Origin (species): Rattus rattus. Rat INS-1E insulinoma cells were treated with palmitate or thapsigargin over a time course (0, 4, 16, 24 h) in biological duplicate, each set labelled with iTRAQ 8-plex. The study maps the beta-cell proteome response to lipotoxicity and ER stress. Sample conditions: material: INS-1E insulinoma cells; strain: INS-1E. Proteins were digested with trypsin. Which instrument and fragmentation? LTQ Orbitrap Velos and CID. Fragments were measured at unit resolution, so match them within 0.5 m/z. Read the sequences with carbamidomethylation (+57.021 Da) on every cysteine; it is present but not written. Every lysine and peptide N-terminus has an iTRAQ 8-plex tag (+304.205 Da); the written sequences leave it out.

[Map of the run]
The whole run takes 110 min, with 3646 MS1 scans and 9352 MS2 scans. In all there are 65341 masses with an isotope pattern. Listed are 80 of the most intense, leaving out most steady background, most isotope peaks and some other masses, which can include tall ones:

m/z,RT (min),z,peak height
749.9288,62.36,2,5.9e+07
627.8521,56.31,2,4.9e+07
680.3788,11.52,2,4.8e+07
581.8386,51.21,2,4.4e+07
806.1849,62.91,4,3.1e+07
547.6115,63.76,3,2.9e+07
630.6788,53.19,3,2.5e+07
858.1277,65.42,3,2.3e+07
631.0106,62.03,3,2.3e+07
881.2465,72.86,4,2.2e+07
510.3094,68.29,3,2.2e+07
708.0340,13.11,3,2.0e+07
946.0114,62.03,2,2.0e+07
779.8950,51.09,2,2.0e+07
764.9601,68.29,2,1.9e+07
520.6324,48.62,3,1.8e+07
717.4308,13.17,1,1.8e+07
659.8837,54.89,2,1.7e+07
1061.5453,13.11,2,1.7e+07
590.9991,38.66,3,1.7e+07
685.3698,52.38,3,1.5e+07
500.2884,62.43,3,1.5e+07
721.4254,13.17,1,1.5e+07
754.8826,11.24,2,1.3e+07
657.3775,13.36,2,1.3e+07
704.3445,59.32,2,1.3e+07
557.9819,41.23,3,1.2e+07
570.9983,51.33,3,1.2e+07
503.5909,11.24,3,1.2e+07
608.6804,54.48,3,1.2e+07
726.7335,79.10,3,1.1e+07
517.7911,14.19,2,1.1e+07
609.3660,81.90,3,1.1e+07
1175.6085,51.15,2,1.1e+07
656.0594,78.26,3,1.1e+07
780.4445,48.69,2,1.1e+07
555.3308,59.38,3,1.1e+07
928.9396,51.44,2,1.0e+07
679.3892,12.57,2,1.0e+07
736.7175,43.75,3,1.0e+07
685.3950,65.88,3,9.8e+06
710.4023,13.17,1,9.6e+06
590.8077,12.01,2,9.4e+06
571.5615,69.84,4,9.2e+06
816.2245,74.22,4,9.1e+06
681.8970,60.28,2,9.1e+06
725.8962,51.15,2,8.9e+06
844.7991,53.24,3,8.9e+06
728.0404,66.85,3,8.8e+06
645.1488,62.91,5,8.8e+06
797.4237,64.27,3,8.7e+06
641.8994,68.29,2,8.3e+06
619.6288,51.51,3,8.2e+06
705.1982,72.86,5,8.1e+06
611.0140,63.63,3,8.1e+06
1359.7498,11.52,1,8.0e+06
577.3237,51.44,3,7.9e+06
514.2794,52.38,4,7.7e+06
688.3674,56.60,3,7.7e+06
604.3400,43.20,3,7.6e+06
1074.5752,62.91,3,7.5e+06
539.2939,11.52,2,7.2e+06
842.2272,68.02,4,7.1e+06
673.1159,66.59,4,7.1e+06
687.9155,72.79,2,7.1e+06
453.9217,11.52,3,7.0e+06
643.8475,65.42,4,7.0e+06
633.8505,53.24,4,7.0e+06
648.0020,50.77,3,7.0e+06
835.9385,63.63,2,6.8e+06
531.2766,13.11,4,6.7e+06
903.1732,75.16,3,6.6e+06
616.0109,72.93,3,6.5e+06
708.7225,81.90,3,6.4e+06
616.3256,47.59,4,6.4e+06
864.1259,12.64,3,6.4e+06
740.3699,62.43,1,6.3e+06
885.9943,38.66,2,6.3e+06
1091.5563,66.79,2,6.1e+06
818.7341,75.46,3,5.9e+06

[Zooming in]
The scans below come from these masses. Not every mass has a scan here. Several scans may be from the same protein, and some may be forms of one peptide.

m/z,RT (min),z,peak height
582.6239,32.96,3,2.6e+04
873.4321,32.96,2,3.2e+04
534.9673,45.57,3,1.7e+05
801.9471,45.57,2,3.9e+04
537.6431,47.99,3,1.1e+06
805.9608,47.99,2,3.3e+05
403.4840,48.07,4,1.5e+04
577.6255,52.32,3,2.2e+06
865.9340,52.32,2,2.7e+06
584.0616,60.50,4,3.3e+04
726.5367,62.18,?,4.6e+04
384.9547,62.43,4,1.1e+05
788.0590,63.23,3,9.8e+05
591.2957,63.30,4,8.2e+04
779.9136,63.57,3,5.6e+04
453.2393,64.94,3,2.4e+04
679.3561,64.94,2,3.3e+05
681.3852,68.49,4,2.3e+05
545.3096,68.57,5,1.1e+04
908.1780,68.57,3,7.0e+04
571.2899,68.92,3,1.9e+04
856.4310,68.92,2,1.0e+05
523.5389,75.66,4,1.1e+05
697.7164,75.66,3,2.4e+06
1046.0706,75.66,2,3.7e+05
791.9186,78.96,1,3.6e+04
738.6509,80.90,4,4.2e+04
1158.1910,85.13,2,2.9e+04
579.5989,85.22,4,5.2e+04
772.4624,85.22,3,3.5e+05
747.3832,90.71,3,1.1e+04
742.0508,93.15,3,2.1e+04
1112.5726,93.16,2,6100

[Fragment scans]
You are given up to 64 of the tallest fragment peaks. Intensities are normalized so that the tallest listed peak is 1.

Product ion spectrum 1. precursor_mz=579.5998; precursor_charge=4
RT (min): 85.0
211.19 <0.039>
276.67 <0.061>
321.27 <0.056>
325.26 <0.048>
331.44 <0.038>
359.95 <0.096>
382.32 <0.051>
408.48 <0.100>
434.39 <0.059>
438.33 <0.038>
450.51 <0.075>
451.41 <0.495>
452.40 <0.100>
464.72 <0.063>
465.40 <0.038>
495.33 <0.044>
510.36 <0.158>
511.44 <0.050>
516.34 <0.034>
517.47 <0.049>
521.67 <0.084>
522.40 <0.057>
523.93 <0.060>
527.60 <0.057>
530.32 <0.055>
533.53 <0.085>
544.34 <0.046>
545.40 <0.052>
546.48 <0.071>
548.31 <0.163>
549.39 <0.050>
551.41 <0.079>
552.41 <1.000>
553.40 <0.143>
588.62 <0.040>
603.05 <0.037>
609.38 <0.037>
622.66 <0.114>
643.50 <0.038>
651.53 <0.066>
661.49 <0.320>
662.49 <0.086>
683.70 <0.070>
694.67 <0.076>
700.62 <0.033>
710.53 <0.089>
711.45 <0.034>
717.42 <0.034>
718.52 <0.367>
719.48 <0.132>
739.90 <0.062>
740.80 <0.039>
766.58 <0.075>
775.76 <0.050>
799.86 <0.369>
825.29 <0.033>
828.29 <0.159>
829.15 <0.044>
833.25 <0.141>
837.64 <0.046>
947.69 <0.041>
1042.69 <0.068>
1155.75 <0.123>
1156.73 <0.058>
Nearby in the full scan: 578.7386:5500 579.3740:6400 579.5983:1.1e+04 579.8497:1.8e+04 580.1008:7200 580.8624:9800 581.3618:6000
Explained peaks: 451.41 [y1], 552.41 [y2], 651.53 [y3], 766.58 [y4], 837.64 [y5], 694.67 [y10++], 799.86 [y12++], 828.29 [y13++], 548.31 [b3], 661.49 [b4], 718.52 [b5], 359.95 [b5++], 408.48 [b6++], 1042.69 [b8], 521.67 [b8++], 1155.75 [b9], 833.25 [b14++], 530.32 [b3-H2O], 643.50 [b4-H2O], 452.40 [y1 isotope], 549.39 [b3 isotope], 553.40 [y2 isotope], 662.49 [b4 isotope], 719.48 [b5 isotope], 1156.73 [b9 isotope]
Peptide candidates:
- EGGLGPLNIPLLADVTK - firm, 99%

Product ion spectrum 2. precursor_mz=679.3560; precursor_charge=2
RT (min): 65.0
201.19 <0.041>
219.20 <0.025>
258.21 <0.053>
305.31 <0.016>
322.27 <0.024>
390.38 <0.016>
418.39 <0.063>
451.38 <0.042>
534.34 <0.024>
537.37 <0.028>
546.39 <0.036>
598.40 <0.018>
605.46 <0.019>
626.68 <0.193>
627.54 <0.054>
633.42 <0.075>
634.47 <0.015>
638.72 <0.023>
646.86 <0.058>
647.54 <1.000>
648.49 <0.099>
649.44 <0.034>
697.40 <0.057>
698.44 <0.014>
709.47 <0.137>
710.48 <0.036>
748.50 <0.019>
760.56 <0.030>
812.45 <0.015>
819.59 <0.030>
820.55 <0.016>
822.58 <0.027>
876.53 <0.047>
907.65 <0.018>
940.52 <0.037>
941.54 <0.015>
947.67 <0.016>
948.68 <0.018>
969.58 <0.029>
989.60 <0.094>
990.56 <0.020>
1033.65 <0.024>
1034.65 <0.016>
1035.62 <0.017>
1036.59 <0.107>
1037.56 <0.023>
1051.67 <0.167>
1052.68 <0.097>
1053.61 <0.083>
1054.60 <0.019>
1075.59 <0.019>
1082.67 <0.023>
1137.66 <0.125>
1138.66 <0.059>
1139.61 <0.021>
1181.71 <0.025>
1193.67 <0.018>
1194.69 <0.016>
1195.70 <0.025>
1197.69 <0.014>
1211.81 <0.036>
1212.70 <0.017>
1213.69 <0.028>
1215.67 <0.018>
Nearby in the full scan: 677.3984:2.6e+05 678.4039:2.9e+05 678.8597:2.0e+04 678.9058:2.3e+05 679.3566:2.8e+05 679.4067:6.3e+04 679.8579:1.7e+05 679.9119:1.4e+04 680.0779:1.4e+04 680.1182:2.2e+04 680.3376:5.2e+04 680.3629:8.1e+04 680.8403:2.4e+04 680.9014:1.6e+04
Explained peaks: 322.27 [y2], 451.38 [y3], 697.40 [y5], 940.52 [y7], 418.39 [b1], 546.39 [b2], 760.56 [b4], 1036.59 [b6], 390.38 [a1], 633.42 [a3], 698.44 [y5 isotope], 941.54 [y7 isotope], 1037.56 [b6 isotope]
Peptide candidates:
- LQDVFEM[Oxidation]R - good, 85%
- other - speculative, 15%

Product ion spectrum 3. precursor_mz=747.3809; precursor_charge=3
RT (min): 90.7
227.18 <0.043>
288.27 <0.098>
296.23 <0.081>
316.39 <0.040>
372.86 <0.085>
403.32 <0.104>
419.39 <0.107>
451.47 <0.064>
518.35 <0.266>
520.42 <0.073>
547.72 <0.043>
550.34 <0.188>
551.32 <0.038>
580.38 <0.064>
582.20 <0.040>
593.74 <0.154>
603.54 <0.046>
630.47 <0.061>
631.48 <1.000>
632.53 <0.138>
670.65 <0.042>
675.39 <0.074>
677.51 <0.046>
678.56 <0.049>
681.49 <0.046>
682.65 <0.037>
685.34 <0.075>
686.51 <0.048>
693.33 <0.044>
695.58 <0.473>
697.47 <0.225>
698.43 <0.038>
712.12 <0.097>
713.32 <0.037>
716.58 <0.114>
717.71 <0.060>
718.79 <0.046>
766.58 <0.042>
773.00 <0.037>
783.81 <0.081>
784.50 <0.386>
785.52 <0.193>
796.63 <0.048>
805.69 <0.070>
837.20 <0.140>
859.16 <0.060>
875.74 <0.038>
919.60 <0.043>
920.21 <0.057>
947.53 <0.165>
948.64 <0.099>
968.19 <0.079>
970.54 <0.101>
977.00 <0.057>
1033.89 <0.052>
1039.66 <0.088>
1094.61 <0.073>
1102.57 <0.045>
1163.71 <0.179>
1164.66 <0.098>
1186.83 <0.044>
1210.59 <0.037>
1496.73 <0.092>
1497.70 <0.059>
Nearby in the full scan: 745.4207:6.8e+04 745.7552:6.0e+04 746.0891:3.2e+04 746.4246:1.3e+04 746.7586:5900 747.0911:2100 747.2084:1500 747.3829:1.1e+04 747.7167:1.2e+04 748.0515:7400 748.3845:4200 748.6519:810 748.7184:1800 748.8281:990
Explained peaks: 288.27 [y2], 403.32 [y3], 550.34 [y4], 697.47 [y5], 784.50 [y6], 947.53 [y7], 1094.61 [y8], 1496.73 [y11], 805.69 [y12++], 419.39 [b1], 518.35 [b2], 631.48 [b3], 372.86 [b4++], 919.60 [b12++], 977.00 [b13++], 837.20 [b11-H2O++], 968.19 [b13-H2O++], 603.54 [a3], 716.58 [a4], 551.32 [y4 isotope], 632.53 [b3 isotope], 698.43 [y5 isotope], 785.52 [y6 isotope], 948.64 [y7 isotope], 1497.70 [y11 isotope]
Peptide candidates:
- NVLLP[Oxidation]ECFYSFFDLR - fair, 70%
- other - speculative, 30%

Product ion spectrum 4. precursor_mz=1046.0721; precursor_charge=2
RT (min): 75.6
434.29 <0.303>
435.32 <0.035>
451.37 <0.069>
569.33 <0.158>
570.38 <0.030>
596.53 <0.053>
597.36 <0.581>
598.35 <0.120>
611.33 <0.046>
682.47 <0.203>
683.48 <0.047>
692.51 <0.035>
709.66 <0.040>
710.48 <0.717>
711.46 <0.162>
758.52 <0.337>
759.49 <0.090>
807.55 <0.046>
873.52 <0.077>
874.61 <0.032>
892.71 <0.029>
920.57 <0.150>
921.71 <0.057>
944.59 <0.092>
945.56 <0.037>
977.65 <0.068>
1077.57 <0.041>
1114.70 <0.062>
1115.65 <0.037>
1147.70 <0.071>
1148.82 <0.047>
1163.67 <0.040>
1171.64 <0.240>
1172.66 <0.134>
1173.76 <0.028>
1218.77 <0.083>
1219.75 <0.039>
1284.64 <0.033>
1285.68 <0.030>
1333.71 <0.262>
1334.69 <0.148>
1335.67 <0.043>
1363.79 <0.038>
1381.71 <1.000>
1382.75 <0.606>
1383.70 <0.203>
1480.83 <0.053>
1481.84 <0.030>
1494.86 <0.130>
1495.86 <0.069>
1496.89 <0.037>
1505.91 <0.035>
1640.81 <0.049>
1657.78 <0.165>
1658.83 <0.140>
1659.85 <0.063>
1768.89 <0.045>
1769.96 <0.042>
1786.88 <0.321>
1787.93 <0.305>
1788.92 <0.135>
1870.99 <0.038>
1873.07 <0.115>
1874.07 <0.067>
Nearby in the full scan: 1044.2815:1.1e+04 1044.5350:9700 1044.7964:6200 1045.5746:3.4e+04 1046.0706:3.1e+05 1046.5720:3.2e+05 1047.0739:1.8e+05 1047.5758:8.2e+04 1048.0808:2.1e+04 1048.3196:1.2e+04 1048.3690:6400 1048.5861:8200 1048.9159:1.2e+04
Explained peaks: 451.37 [y1], 611.33 [y2], 758.52 [y3], 873.52 [y4], 944.59 [y5], 1114.70 [y7], 1171.64 [y8], 1284.64 [y9], 1381.71 [y10], 1494.86 [y11], 1657.78 [y12], 434.29 [b1], 597.36 [b2], 710.48 [b3], 807.55 [b4], 920.57 [b5], 977.65 [b6], 1147.70 [b8], 1218.77 [b9], 1333.71 [b10], 1480.83 [b11], 1640.81 [b12], 1363.79 [y10-H2O], 692.51 [b3-H2O], 569.33 [a2], 682.47 [a3], 892.71 [a5], 435.32 [b1 isotope], 598.35 [b2 isotope], 711.46 [b3 isotope], 759.49 [y3 isotope], 874.61 [y4 isotope], 921.71 [b5 isotope], 945.56 [y5 isotope], 1115.65 [y7 isotope], 1148.82 [b8 isotope], 1172.66 [y8 isotope], 1219.75 [b9 isotope], 1285.68 [y9 isotope], 1334.69 [b10 isotope], 1382.75 [y10 isotope], 1481.84 [b11 isotope], 1495.86 [y11 isotope], 1658.83 [y12 isotope]
Peptide candidates:
- EYLPIGGLADFCK - firm, 99%

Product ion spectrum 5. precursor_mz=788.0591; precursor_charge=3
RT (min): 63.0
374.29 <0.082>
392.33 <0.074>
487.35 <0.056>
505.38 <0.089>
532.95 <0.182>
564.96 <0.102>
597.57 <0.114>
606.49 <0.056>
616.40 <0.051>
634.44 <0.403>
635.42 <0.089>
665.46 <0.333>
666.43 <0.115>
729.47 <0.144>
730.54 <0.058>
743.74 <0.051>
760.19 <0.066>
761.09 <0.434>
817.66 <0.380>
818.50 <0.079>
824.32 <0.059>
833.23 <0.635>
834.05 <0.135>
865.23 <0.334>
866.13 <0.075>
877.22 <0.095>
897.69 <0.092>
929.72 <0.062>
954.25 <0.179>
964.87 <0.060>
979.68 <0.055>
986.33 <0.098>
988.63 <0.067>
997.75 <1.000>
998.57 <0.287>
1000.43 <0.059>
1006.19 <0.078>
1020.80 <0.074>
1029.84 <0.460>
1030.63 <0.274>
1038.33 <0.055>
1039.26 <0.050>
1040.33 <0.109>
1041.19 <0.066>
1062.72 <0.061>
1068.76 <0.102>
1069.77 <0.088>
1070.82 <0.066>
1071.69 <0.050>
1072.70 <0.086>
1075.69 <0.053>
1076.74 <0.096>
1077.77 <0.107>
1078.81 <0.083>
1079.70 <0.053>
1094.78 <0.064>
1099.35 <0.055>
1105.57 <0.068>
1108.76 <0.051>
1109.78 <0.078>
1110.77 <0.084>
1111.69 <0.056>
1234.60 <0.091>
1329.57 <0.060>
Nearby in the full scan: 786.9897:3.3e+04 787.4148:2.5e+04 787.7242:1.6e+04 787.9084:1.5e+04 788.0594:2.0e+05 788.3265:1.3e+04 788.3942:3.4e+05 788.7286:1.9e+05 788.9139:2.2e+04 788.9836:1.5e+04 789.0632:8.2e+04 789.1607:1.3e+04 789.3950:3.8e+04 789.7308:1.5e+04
Explained peaks: 729.47 [y5], 1000.43 [y7], 564.96 [y8++], 865.23 [y14++], 929.72 [y15++], 986.33 [y16++], 392.33 [b1], 505.38 [b2], 634.44 [b3], 1105.57 [b8], 1234.60 [b9], 760.19 [b11++], 817.66 [b12++], 1038.33 [b15++], 1094.78 [b16++], 487.35 [b2-H2O], 616.40 [b3-H2O], 606.49 [a3], 635.42 [b3 isotope], 730.54 [y5 isotope]
Peptide candidates:
- SLEPSTGEEQRDFM[Oxidation]FLR - firm, 99%

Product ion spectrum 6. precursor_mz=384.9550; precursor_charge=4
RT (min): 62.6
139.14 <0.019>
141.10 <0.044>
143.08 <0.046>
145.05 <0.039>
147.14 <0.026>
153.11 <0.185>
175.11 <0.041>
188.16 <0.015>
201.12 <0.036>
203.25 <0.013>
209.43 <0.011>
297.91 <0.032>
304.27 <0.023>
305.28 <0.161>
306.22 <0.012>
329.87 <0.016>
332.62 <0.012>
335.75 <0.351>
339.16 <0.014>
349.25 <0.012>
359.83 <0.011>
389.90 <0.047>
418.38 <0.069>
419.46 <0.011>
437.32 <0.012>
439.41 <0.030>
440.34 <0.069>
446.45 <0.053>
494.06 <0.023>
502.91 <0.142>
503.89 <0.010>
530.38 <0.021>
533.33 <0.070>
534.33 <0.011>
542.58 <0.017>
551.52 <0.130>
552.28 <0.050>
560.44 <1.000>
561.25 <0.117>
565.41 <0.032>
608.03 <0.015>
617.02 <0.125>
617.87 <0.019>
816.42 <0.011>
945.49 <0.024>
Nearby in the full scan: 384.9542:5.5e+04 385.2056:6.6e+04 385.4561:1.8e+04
Explained peaks: -
Peptide candidates: none found

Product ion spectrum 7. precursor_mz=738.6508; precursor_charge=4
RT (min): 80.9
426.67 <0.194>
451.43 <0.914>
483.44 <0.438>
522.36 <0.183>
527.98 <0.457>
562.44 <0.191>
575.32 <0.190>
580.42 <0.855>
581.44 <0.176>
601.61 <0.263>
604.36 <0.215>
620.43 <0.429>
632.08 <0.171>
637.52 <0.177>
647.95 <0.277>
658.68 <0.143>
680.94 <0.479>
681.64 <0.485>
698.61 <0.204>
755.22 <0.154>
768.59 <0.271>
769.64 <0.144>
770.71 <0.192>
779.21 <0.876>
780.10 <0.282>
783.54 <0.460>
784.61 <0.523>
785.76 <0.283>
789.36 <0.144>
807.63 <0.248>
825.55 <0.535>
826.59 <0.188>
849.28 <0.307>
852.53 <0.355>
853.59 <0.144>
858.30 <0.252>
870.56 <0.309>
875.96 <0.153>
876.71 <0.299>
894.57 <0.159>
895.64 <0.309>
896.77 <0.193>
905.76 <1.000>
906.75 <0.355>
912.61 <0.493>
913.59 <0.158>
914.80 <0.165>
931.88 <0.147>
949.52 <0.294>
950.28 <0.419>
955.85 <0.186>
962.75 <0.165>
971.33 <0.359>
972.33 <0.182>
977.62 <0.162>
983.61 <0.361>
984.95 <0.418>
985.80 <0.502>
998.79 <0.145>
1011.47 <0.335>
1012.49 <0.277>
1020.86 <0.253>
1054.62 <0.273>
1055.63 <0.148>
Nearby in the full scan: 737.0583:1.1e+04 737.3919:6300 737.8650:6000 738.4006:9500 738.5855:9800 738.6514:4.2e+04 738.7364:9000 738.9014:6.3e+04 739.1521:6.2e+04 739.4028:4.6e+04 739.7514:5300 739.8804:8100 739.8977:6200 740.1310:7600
Explained peaks: 451.43 [y1], 580.42 [y2], 681.64 [y3], 768.59 [y4], 825.55 [y5], 912.61 [y6], 698.61 [y11++], 755.22 [y12++], 949.52 [y15++], 984.95 [y16++], 620.43 [b3], 783.54 [b4], 870.56 [b5], 983.61 [b6], 1054.62 [b7], 779.21 [b11++], 807.63 [b12++], 858.30 [b13++], 914.80 [b14++], 971.33 [b15++], 1020.86 [b16++], 562.44 [y2-H2O], 894.57 [y6-H2O], 852.53 [b5-H2O], 905.76 [b14-H2O++], 581.44 [y2 isotope], 769.64 [y4 isotope], 826.59 [y5 isotope], 853.59 [b5-H2O isotope], 913.59 [y6 isotope], 1055.63 [b7 isotope]
Peptide candidates:
- DSIYSLAM[Oxidation]NQLGTIIVSGSTEK - firm, 99%

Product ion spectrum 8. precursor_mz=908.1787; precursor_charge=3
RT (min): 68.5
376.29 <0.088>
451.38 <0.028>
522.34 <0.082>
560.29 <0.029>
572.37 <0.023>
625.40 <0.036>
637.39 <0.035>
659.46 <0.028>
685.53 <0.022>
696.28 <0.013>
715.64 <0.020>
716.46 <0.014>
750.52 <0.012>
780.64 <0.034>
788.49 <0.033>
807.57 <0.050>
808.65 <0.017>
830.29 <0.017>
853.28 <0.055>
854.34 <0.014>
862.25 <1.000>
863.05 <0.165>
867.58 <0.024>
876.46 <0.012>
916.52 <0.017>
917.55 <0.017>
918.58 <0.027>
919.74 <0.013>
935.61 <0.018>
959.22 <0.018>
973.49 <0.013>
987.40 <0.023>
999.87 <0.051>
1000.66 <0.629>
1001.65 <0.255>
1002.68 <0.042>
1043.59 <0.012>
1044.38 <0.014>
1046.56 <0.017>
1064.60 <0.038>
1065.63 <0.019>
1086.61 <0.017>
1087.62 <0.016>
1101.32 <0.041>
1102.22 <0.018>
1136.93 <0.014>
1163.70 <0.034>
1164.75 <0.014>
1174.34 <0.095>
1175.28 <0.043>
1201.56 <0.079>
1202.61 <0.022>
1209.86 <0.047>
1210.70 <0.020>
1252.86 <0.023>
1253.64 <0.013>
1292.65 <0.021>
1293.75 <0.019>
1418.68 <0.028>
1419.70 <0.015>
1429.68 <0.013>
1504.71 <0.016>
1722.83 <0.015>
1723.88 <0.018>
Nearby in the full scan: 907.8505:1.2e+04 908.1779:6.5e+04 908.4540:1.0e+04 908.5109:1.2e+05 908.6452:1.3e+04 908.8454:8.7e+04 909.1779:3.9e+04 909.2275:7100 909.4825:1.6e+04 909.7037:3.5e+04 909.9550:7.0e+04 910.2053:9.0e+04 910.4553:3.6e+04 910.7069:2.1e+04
Explained peaks: 451.38 [y1], 522.34 [y2], 637.39 [y3], 807.57 [y5], 1064.60 [y7], 1163.70 [y8], 1292.65 [y9], 715.64 [y10++], 862.25 [y13++], 1174.34 [y19++], 376.29 [b1], 572.37 [b3], 685.53 [b4], 1000.66 [b7], 780.64 [b12++], 1101.32 [b18++], 918.58 [y6-NH3], 867.58 [b6-H2O], 808.65 [y5 isotope], 919.74 [y6-NH3 isotope], 1001.65 [b7 isotope], 1065.63 [y7 isotope], 1164.75 [y8 isotope]
Peptide candidates:
- APVLSIDPPVHEVEQGIDAK - firm, 99%

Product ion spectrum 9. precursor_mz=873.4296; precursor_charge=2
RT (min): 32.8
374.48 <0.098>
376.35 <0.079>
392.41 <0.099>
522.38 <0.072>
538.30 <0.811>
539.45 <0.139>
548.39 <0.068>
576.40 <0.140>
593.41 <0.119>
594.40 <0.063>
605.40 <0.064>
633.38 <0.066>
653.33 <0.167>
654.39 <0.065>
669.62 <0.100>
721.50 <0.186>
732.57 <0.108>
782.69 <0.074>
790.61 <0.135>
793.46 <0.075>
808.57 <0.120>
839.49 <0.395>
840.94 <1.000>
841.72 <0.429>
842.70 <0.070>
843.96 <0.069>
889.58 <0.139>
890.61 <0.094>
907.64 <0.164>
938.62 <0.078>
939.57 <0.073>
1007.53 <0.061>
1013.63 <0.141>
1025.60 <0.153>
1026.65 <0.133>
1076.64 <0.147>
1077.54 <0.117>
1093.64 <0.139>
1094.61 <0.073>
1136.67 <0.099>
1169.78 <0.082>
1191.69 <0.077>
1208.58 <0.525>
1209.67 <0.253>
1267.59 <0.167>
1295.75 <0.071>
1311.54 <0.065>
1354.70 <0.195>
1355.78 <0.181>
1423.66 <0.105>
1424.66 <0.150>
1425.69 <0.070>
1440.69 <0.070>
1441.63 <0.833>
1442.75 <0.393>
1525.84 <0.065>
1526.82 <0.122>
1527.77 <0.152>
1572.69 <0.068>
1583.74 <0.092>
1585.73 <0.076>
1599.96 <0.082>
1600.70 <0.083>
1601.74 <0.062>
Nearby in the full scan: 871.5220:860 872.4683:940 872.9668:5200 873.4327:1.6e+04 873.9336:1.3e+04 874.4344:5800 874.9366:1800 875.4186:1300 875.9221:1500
Explained peaks: 538.30 [y4], 653.33 [y5], 782.69 [y6], 839.49 [y7], 938.62 [y8], 1025.60 [y9], 1267.59 [y11], 1354.70 [y12], 392.41 [b1], 593.41 [b3], 721.50 [b4], 808.57 [b5], 907.64 [b6], 1093.64 [b8], 1208.58 [b9], 1295.75 [b10], 1007.53 [y9-H2O], 1136.67 [y10-NH3], 576.40 [b3-NH3], 790.61 [b5-H2O], 889.58 [b6-H2O], 1076.64 [b8-NH3], 1191.69 [b9-NH3], 1440.69 [b11-H2O], 1441.63 [b11-NH3], 539.45 [y4 isotope], 594.40 [b3 isotope], 654.39 [y5 isotope], 1077.54 [b8-NH3 isotope], 1094.61 [b8 isotope], 1209.67 [b9 isotope], 1355.78 [y12 isotope], 1442.75 [b11-NH3 isotope]
Peptide candidates:
- SSNQSVGEDSYLR - firm, 99%

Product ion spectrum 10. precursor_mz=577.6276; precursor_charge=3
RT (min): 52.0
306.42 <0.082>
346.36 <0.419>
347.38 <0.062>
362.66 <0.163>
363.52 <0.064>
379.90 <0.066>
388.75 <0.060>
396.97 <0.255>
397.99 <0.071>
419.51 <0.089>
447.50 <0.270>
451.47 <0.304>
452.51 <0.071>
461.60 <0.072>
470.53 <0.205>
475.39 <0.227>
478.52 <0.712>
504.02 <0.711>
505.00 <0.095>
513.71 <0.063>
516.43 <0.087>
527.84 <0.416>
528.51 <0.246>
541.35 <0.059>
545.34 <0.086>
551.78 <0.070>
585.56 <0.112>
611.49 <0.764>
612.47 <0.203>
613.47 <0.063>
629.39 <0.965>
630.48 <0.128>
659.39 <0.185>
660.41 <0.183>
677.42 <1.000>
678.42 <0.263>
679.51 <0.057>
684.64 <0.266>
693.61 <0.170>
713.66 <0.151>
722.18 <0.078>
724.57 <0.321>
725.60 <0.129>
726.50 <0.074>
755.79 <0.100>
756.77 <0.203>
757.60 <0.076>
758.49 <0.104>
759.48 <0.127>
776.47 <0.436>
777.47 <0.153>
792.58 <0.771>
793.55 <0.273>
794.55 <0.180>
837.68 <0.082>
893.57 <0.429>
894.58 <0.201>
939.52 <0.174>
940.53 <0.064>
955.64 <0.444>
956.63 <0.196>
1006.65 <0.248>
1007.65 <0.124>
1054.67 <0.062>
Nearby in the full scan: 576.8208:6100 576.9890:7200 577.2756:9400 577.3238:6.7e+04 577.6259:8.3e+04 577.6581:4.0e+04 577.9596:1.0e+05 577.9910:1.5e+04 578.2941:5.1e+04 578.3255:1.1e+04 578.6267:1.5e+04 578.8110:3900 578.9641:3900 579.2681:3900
Explained peaks: 346.36 [y3], 475.39 [y4], 677.42 [y6], 776.47 [y7], 388.75 [y7++], 939.52 [y8], 470.53 [y8++], 551.78 [y9++], 516.43 [b3], 792.58 [b5], 955.64 [b6], 478.52 [b6++], 1054.67 [b7], 527.84 [b7++], 585.56 [b8++], 693.61 [b10++], 722.18 [b11++], 545.34 [y5-NH3], 659.39 [y6-H2O], 758.49 [y7-H2O], 759.48 [y7-NH3], 379.90 [y7-H2O++], 611.49 [b4-H2O], 684.64 [b10-H2O++], 612.47 [b4-H2O isotope], 678.42 [y6 isotope], 777.47 [y7 isotope], 793.55 [b5 isotope], 940.53 [y8 isotope], 956.63 [b6 isotope]
Peptide candidates:
- GPGLYYVDSEGNR - firm, 99%

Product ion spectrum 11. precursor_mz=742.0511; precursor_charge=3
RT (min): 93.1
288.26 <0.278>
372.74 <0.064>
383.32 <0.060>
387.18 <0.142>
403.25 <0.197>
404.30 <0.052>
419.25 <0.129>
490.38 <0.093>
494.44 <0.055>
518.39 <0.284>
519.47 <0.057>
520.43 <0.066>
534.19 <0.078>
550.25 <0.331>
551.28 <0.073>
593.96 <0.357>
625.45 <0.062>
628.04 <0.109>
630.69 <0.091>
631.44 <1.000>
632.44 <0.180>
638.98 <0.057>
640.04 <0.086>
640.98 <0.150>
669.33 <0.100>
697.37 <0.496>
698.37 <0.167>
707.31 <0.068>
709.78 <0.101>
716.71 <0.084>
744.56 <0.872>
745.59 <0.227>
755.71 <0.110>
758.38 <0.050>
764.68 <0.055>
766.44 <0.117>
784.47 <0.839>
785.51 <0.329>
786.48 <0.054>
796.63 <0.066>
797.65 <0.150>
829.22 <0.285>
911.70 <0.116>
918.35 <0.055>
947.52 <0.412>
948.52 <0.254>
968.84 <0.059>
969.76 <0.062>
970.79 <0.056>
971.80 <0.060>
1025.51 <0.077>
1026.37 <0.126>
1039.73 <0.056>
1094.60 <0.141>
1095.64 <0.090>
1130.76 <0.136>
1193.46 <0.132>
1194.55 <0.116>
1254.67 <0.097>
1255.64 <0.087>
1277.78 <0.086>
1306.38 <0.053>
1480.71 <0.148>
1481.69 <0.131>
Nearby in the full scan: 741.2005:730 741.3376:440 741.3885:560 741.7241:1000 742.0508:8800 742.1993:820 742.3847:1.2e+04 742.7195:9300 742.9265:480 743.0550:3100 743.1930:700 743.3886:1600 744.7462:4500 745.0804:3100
Explained peaks: 288.26 [y2], 403.25 [y3], 550.25 [y4], 697.37 [y5], 784.47 [y6], 947.52 [y7], 1094.60 [y8], 1254.67 [y9], 628.04 [y9++], 1480.71 [y11], 797.65 [y12++], 419.25 [b1], 518.39 [b2], 631.44 [b3], 744.56 [b4], 1130.76 [b7], 1277.78 [b8], 764.68 [b10++], 911.70 [b12++], 1025.51 [b14++], 766.44 [y6-H2O], 630.69 [b8-H2O++], 755.71 [b10-H2O++], 829.22 [b11-H2O++], 490.38 [a2], 404.30 [y3 isotope], 519.47 [b2 isotope], 551.28 [y4 isotope], 632.44 [b3 isotope], 698.37 [y5 isotope], 745.59 [b4 isotope], 785.51 [y6 isotope], 948.52 [y7 isotope], 1095.64 [y8 isotope], 1255.64 [y9 isotope], 1481.69 [y11 isotope]
Peptide candidates:
- NVLLPECFYSFFDLR - firm, 99%

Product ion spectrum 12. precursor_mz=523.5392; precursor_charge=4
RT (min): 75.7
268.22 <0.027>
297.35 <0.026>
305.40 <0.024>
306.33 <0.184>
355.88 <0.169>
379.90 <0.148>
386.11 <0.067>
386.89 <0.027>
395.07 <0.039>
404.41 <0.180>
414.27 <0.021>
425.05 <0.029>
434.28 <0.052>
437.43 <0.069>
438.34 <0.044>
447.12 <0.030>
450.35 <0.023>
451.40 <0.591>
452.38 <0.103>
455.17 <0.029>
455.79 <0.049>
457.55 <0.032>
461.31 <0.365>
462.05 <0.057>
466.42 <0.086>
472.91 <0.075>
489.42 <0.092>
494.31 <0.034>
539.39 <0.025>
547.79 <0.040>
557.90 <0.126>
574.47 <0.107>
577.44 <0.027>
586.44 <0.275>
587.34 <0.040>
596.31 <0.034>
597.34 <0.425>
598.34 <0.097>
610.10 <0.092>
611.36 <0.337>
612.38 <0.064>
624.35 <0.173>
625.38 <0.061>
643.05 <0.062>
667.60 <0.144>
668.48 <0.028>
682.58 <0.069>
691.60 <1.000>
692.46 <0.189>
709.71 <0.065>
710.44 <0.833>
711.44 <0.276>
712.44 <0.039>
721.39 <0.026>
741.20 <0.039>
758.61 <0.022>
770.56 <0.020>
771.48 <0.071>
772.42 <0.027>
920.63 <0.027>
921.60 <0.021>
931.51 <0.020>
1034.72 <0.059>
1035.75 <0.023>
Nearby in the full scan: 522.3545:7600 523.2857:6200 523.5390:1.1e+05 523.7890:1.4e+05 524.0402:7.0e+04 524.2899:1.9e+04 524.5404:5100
Same neutral mass as scan 4, at another charge and at about the same time. Recurring here: that scan's b2, b3, b5, y1 and y2.
Explained peaks: 451.40 [y1], 611.36 [y2], 306.33 [y2++], 379.90 [y3++], 557.90 [y7++], 586.44 [y8++], 643.05 [y9++], 691.60 [y10++], 597.34 [b2], 710.44 [b3], 355.88 [b3++], 404.41 [b4++], 920.63 [b5], 489.42 [b6++], 1034.72 [b7], 574.47 [b8++], 610.10 [b9++], 667.60 [b10++], 452.38 [y1 isotope], 598.34 [b2 isotope], 612.38 [y2 isotope], 711.44 [b3 isotope], 1035.75 [b7 isotope]
Peptide candidates:
- EYLPIGGLADFCK - firm, 99%

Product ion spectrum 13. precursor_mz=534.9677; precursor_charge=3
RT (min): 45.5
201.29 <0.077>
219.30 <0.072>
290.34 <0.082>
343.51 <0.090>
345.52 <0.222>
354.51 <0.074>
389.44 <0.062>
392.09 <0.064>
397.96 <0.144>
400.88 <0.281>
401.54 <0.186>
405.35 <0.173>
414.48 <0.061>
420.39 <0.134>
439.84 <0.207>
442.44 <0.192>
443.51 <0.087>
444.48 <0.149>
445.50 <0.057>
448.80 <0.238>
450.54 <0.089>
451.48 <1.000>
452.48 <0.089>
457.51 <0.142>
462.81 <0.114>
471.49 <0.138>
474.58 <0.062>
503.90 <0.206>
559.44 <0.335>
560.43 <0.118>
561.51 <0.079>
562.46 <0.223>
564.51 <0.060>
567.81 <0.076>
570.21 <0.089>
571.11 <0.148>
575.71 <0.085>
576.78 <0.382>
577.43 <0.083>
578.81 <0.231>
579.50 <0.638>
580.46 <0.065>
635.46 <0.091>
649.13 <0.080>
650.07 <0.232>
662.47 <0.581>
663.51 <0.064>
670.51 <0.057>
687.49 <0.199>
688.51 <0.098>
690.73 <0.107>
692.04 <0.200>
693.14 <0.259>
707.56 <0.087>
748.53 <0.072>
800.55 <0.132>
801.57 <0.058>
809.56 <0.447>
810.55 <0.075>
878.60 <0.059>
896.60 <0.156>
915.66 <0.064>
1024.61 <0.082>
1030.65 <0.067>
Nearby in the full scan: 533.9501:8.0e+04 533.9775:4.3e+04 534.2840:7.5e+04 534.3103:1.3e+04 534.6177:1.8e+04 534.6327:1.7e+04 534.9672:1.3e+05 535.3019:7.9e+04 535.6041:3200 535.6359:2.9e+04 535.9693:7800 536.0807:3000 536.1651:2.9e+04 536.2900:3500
Explained peaks: 451.48 [y1], 579.50 [y2], 290.34 [y2++], 707.56 [y3], 354.51 [y3++], 397.96 [y4++], 471.49 [y5++], 420.39 [b1], 662.47 [b3], 809.56 [b4], 405.35 [b4++], 896.60 [b5], 448.80 [b5++], 1024.61 [b6], 576.78 [b7++], 562.46 [y2-NH3], 878.60 [b5-H2O], 439.84 [b5-H2O++], 503.90 [b6-H2O++], 567.81 [b7-H2O++], 452.48 [y1 isotope], 580.46 [y2 isotope], 663.51 [b3 isotope], 810.55 [b4 isotope]
Peptide candidates:
- DLEFSQQK - firm, 99%

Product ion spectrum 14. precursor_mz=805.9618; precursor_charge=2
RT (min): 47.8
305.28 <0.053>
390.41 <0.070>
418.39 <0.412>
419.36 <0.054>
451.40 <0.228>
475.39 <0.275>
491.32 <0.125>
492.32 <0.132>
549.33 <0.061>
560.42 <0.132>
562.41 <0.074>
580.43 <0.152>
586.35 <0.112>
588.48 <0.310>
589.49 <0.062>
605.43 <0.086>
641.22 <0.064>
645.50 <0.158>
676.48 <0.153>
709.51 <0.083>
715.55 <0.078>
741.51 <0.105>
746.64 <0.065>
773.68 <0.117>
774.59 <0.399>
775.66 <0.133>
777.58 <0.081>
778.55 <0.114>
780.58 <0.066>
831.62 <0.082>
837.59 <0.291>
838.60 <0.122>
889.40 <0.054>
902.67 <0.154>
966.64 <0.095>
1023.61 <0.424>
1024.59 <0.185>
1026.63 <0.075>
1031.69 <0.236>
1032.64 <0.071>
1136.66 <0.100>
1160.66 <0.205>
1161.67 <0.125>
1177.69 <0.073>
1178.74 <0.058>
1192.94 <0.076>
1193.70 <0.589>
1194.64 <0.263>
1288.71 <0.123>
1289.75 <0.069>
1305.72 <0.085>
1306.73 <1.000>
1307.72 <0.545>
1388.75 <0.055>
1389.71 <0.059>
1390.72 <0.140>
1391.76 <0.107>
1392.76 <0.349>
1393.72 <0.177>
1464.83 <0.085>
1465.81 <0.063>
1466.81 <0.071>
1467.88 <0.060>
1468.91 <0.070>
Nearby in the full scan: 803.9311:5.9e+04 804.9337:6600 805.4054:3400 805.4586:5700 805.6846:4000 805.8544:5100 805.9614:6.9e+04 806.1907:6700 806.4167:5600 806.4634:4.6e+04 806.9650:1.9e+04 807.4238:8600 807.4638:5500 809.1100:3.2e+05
Explained peaks: 451.40 [y1], 580.43 [y2], 709.51 [y3], 780.58 [y4], 837.59 [y5], 966.64 [y6], 1023.61 [y7], 1136.66 [y8], 1193.70 [y9], 418.39 [b1], 475.39 [b2], 588.48 [b3], 645.50 [b4], 774.59 [b5], 831.62 [b6], 902.67 [b7], 1031.69 [b8], 1160.66 [b9], 562.41 [y2-H2O], 390.41 [a1], 560.42 [a3], 746.64 [a5], 589.49 [b3 isotope], 775.66 [b5 isotope], 838.60 [y5 isotope], 1024.59 [y7 isotope], 1032.64 [b8 isotope], 1161.67 [b9 isotope], 1194.64 [y9 isotope]
Peptide candidates:
- LGLGEGAEEK - firm, 99%

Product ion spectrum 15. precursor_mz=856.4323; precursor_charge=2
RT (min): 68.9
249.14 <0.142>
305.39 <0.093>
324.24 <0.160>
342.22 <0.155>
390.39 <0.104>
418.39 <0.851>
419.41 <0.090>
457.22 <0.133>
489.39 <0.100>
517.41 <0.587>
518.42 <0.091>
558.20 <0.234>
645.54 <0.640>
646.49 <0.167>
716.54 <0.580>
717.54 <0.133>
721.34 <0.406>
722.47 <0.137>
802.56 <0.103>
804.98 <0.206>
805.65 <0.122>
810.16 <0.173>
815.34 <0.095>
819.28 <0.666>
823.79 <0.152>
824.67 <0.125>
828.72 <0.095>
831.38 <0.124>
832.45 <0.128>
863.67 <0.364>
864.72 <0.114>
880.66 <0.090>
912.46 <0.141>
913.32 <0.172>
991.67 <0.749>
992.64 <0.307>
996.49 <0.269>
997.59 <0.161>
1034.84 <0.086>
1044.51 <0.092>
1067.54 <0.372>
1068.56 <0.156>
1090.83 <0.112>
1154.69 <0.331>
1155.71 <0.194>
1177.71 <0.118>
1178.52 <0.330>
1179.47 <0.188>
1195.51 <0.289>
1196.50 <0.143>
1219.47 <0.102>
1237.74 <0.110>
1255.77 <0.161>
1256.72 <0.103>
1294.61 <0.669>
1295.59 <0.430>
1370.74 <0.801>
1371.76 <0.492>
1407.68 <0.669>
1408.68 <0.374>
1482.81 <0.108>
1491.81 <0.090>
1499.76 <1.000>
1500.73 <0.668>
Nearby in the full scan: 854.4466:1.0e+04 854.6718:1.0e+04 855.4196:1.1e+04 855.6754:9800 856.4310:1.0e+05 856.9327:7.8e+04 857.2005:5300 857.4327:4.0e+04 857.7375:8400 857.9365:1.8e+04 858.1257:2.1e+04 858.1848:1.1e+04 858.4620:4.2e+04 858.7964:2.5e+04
Explained peaks: 342.22 [y3], 457.22 [y4], 558.20 [y5], 721.34 [y6], 996.49 [y8], 1067.54 [y9], 1195.51 [y10], 1294.61 [y11], 418.39 [b1], 517.41 [b2], 645.54 [b3], 716.54 [b4], 863.67 [b5], 991.67 [b6], 1154.69 [b7], 1255.77 [b8], 1370.74 [b9], 1499.76 [b10], 819.28 [b11++], 324.24 [y3-H2O], 831.38 [y7-H2O], 1178.52 [y10-NH3], 1237.74 [b8-H2O], 1482.81 [b10-NH3], 390.39 [a1], 489.39 [a2], 419.41 [b1 isotope], 518.42 [b2 isotope], 646.49 [b3 isotope], 717.54 [b4 isotope], 722.47 [y6 isotope], 864.72 [b5 isotope], 992.64 [b6 isotope], 997.59 [y8 isotope], 1068.56 [y9 isotope], 1155.71 [b7 isotope], 1179.47 [y10-NH3 isotope], 1196.50 [y10 isotope], 1256.72 [b8 isotope], 1295.59 [y11 isotope], 1371.76 [b9 isotope], 1500.73 [b10 isotope]
Peptide candidates:
- LVQAFQYTDEHG - firm, 99%

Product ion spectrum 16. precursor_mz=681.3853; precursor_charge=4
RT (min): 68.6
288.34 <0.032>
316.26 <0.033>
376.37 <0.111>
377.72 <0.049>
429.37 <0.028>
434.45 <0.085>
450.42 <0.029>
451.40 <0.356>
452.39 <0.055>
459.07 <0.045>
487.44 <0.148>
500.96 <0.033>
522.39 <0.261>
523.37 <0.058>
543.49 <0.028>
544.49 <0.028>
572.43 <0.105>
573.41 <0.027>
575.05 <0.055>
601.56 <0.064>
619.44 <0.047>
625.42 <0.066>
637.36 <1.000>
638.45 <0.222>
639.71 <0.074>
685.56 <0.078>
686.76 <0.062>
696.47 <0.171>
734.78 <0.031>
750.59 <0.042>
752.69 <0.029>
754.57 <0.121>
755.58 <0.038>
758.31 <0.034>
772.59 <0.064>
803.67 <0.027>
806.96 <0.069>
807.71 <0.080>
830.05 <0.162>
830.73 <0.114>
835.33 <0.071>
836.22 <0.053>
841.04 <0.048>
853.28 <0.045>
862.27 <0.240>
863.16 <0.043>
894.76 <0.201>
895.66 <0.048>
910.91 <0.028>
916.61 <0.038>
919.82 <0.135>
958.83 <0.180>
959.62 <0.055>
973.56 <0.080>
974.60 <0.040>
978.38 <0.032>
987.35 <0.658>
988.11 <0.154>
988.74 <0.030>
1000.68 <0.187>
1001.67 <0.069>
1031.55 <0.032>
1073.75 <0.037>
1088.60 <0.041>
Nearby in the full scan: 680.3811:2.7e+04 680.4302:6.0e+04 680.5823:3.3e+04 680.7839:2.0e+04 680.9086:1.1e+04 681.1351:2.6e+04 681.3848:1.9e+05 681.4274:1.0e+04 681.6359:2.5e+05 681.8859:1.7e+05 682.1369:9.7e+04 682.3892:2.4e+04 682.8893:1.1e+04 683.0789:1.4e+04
The same neutral mass as scan 8, at another charge and at about the same time. The peaks in common include that scan's b3, b4, b7, y1, y2, y3, y5 and y13++.
Explained peaks: 451.40 [y1], 522.39 [y2], 637.36 [y3], 750.59 [y4], 807.71 [y5], 862.27 [y13++], 919.82 [y14++], 376.37 [b1], 572.43 [b3], 685.56 [b4], 772.59 [b5], 1000.68 [b7], 830.05 [b13++], 894.76 [b14++], 958.83 [b15++], 987.35 [b16++], 619.44 [y3-H2O], 754.57 [b5-H2O], 544.49 [a3], 434.45 [y1-NH3 or b6-H2O++], 452.39 [y1 isotope], 523.37 [y2 isotope], 573.41 [b3 isotope], 638.45 [y3 isotope], 755.58 [b5-H2O isotope], 1001.67 [b7 isotope]
Peptide candidates:
- APVLSIDPPVHEVEQGIDAK - firm, 99%

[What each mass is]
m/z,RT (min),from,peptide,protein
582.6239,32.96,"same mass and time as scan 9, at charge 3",SSNQSVGEDSYLR,Sugp2
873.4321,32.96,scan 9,SSNQSVGEDSYLR,Sugp2
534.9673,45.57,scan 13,DLEFSQQK,Sugp2
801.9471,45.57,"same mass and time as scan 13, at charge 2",DLEFSQQK,Sugp2
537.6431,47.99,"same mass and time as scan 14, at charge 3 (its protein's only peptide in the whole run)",LGLGEGAEEK,Rcc1 (rests on one peptide)
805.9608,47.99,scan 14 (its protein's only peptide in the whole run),LGLGEGAEEK,Rcc1 (rests on one peptide)
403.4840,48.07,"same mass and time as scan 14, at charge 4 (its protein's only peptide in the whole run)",LGLGEGAEEK,Rcc1 (rests on one peptide)
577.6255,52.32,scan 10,GPGLYYVDSEGNR,Psmb5
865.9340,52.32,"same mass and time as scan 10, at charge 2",GPGLYYVDSEGNR,Psmb5
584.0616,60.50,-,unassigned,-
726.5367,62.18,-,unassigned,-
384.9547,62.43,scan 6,unassigned,-
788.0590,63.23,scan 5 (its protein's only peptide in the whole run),SLEPSTGEEQRDFM[Oxidation]FLR,Trmt10c (rests on one peptide)
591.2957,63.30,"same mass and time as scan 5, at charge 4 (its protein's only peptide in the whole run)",SLEPSTGEEQRDFM[Oxidation]FLR,Trmt10c (rests on one peptide)
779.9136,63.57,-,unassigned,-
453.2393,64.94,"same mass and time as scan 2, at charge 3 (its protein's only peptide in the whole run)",LQDVFEM[Oxidation]R,Brd4 (rests on one peptide)
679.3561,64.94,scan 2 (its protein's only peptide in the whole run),LQDVFEM[Oxidation]R,Brd4 (rests on one peptide)
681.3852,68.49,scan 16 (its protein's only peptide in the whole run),APVLSIDPPVHEVEQGIDAK,Edc3 (rests on one peptide)
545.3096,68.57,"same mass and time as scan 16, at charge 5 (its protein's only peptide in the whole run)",APVLSIDPPVHEVEQGIDAK,Edc3 (rests on one peptide)
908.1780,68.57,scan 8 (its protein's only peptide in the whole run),APVLSIDPPVHEVEQGIDAK,Edc3 (rests on one peptide)
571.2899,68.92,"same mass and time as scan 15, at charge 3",LVQAFQYTDEHG,Prdx2
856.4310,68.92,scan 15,LVQAFQYTDEHG,Prdx2
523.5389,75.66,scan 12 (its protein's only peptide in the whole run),EYLPIGGLADFCK,Got2 (rests on one peptide)
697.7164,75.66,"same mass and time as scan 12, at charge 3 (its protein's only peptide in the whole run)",EYLPIGGLADFCK,Got2 (rests on one peptide)
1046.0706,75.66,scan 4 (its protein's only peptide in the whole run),EYLPIGGLADFCK,Got2 (rests on one peptide)
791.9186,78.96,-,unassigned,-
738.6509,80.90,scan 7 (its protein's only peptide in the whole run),DSIYSLAM[Oxidation]NQLGTIIVSGSTEK,Wdr48 (rests on one peptide)
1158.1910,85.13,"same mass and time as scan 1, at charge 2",EGGLGPLNIPLLADVTK,Prdx2
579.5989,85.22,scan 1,EGGLGPLNIPLLADVTK,Prdx2
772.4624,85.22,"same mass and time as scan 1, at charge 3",EGGLGPLNIPLLADVTK,Prdx2
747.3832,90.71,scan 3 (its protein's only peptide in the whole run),NVLLP[Oxidation]ECFYSFFDLR (uncertain),"Esrp1, if the peptide is right (rests on one peptide)"
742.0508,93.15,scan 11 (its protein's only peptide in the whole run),NVLLPECFYSFFDLR,Esrp1 (rests on one peptide)
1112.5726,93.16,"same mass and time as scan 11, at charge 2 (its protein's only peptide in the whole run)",NVLLPECFYSFFDLR,Esrp1 (rests on one peptide)

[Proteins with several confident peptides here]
- Scans 1 and 15: 2 peptides of Peroxiredoxin-2 (Prdx2, P35704, Rattus norvegicus). These scans cover residues 93-109 and 158-169 of its 198 residues.
- Scans 9 and 13: 2 peptides of Splicing factor, arginine/serine-rich 14 (Predicted) (Sugp2, A6KA71, Rattus norvegicus). These scans cover residues 89-101 and 987-994 of its 1068 residues.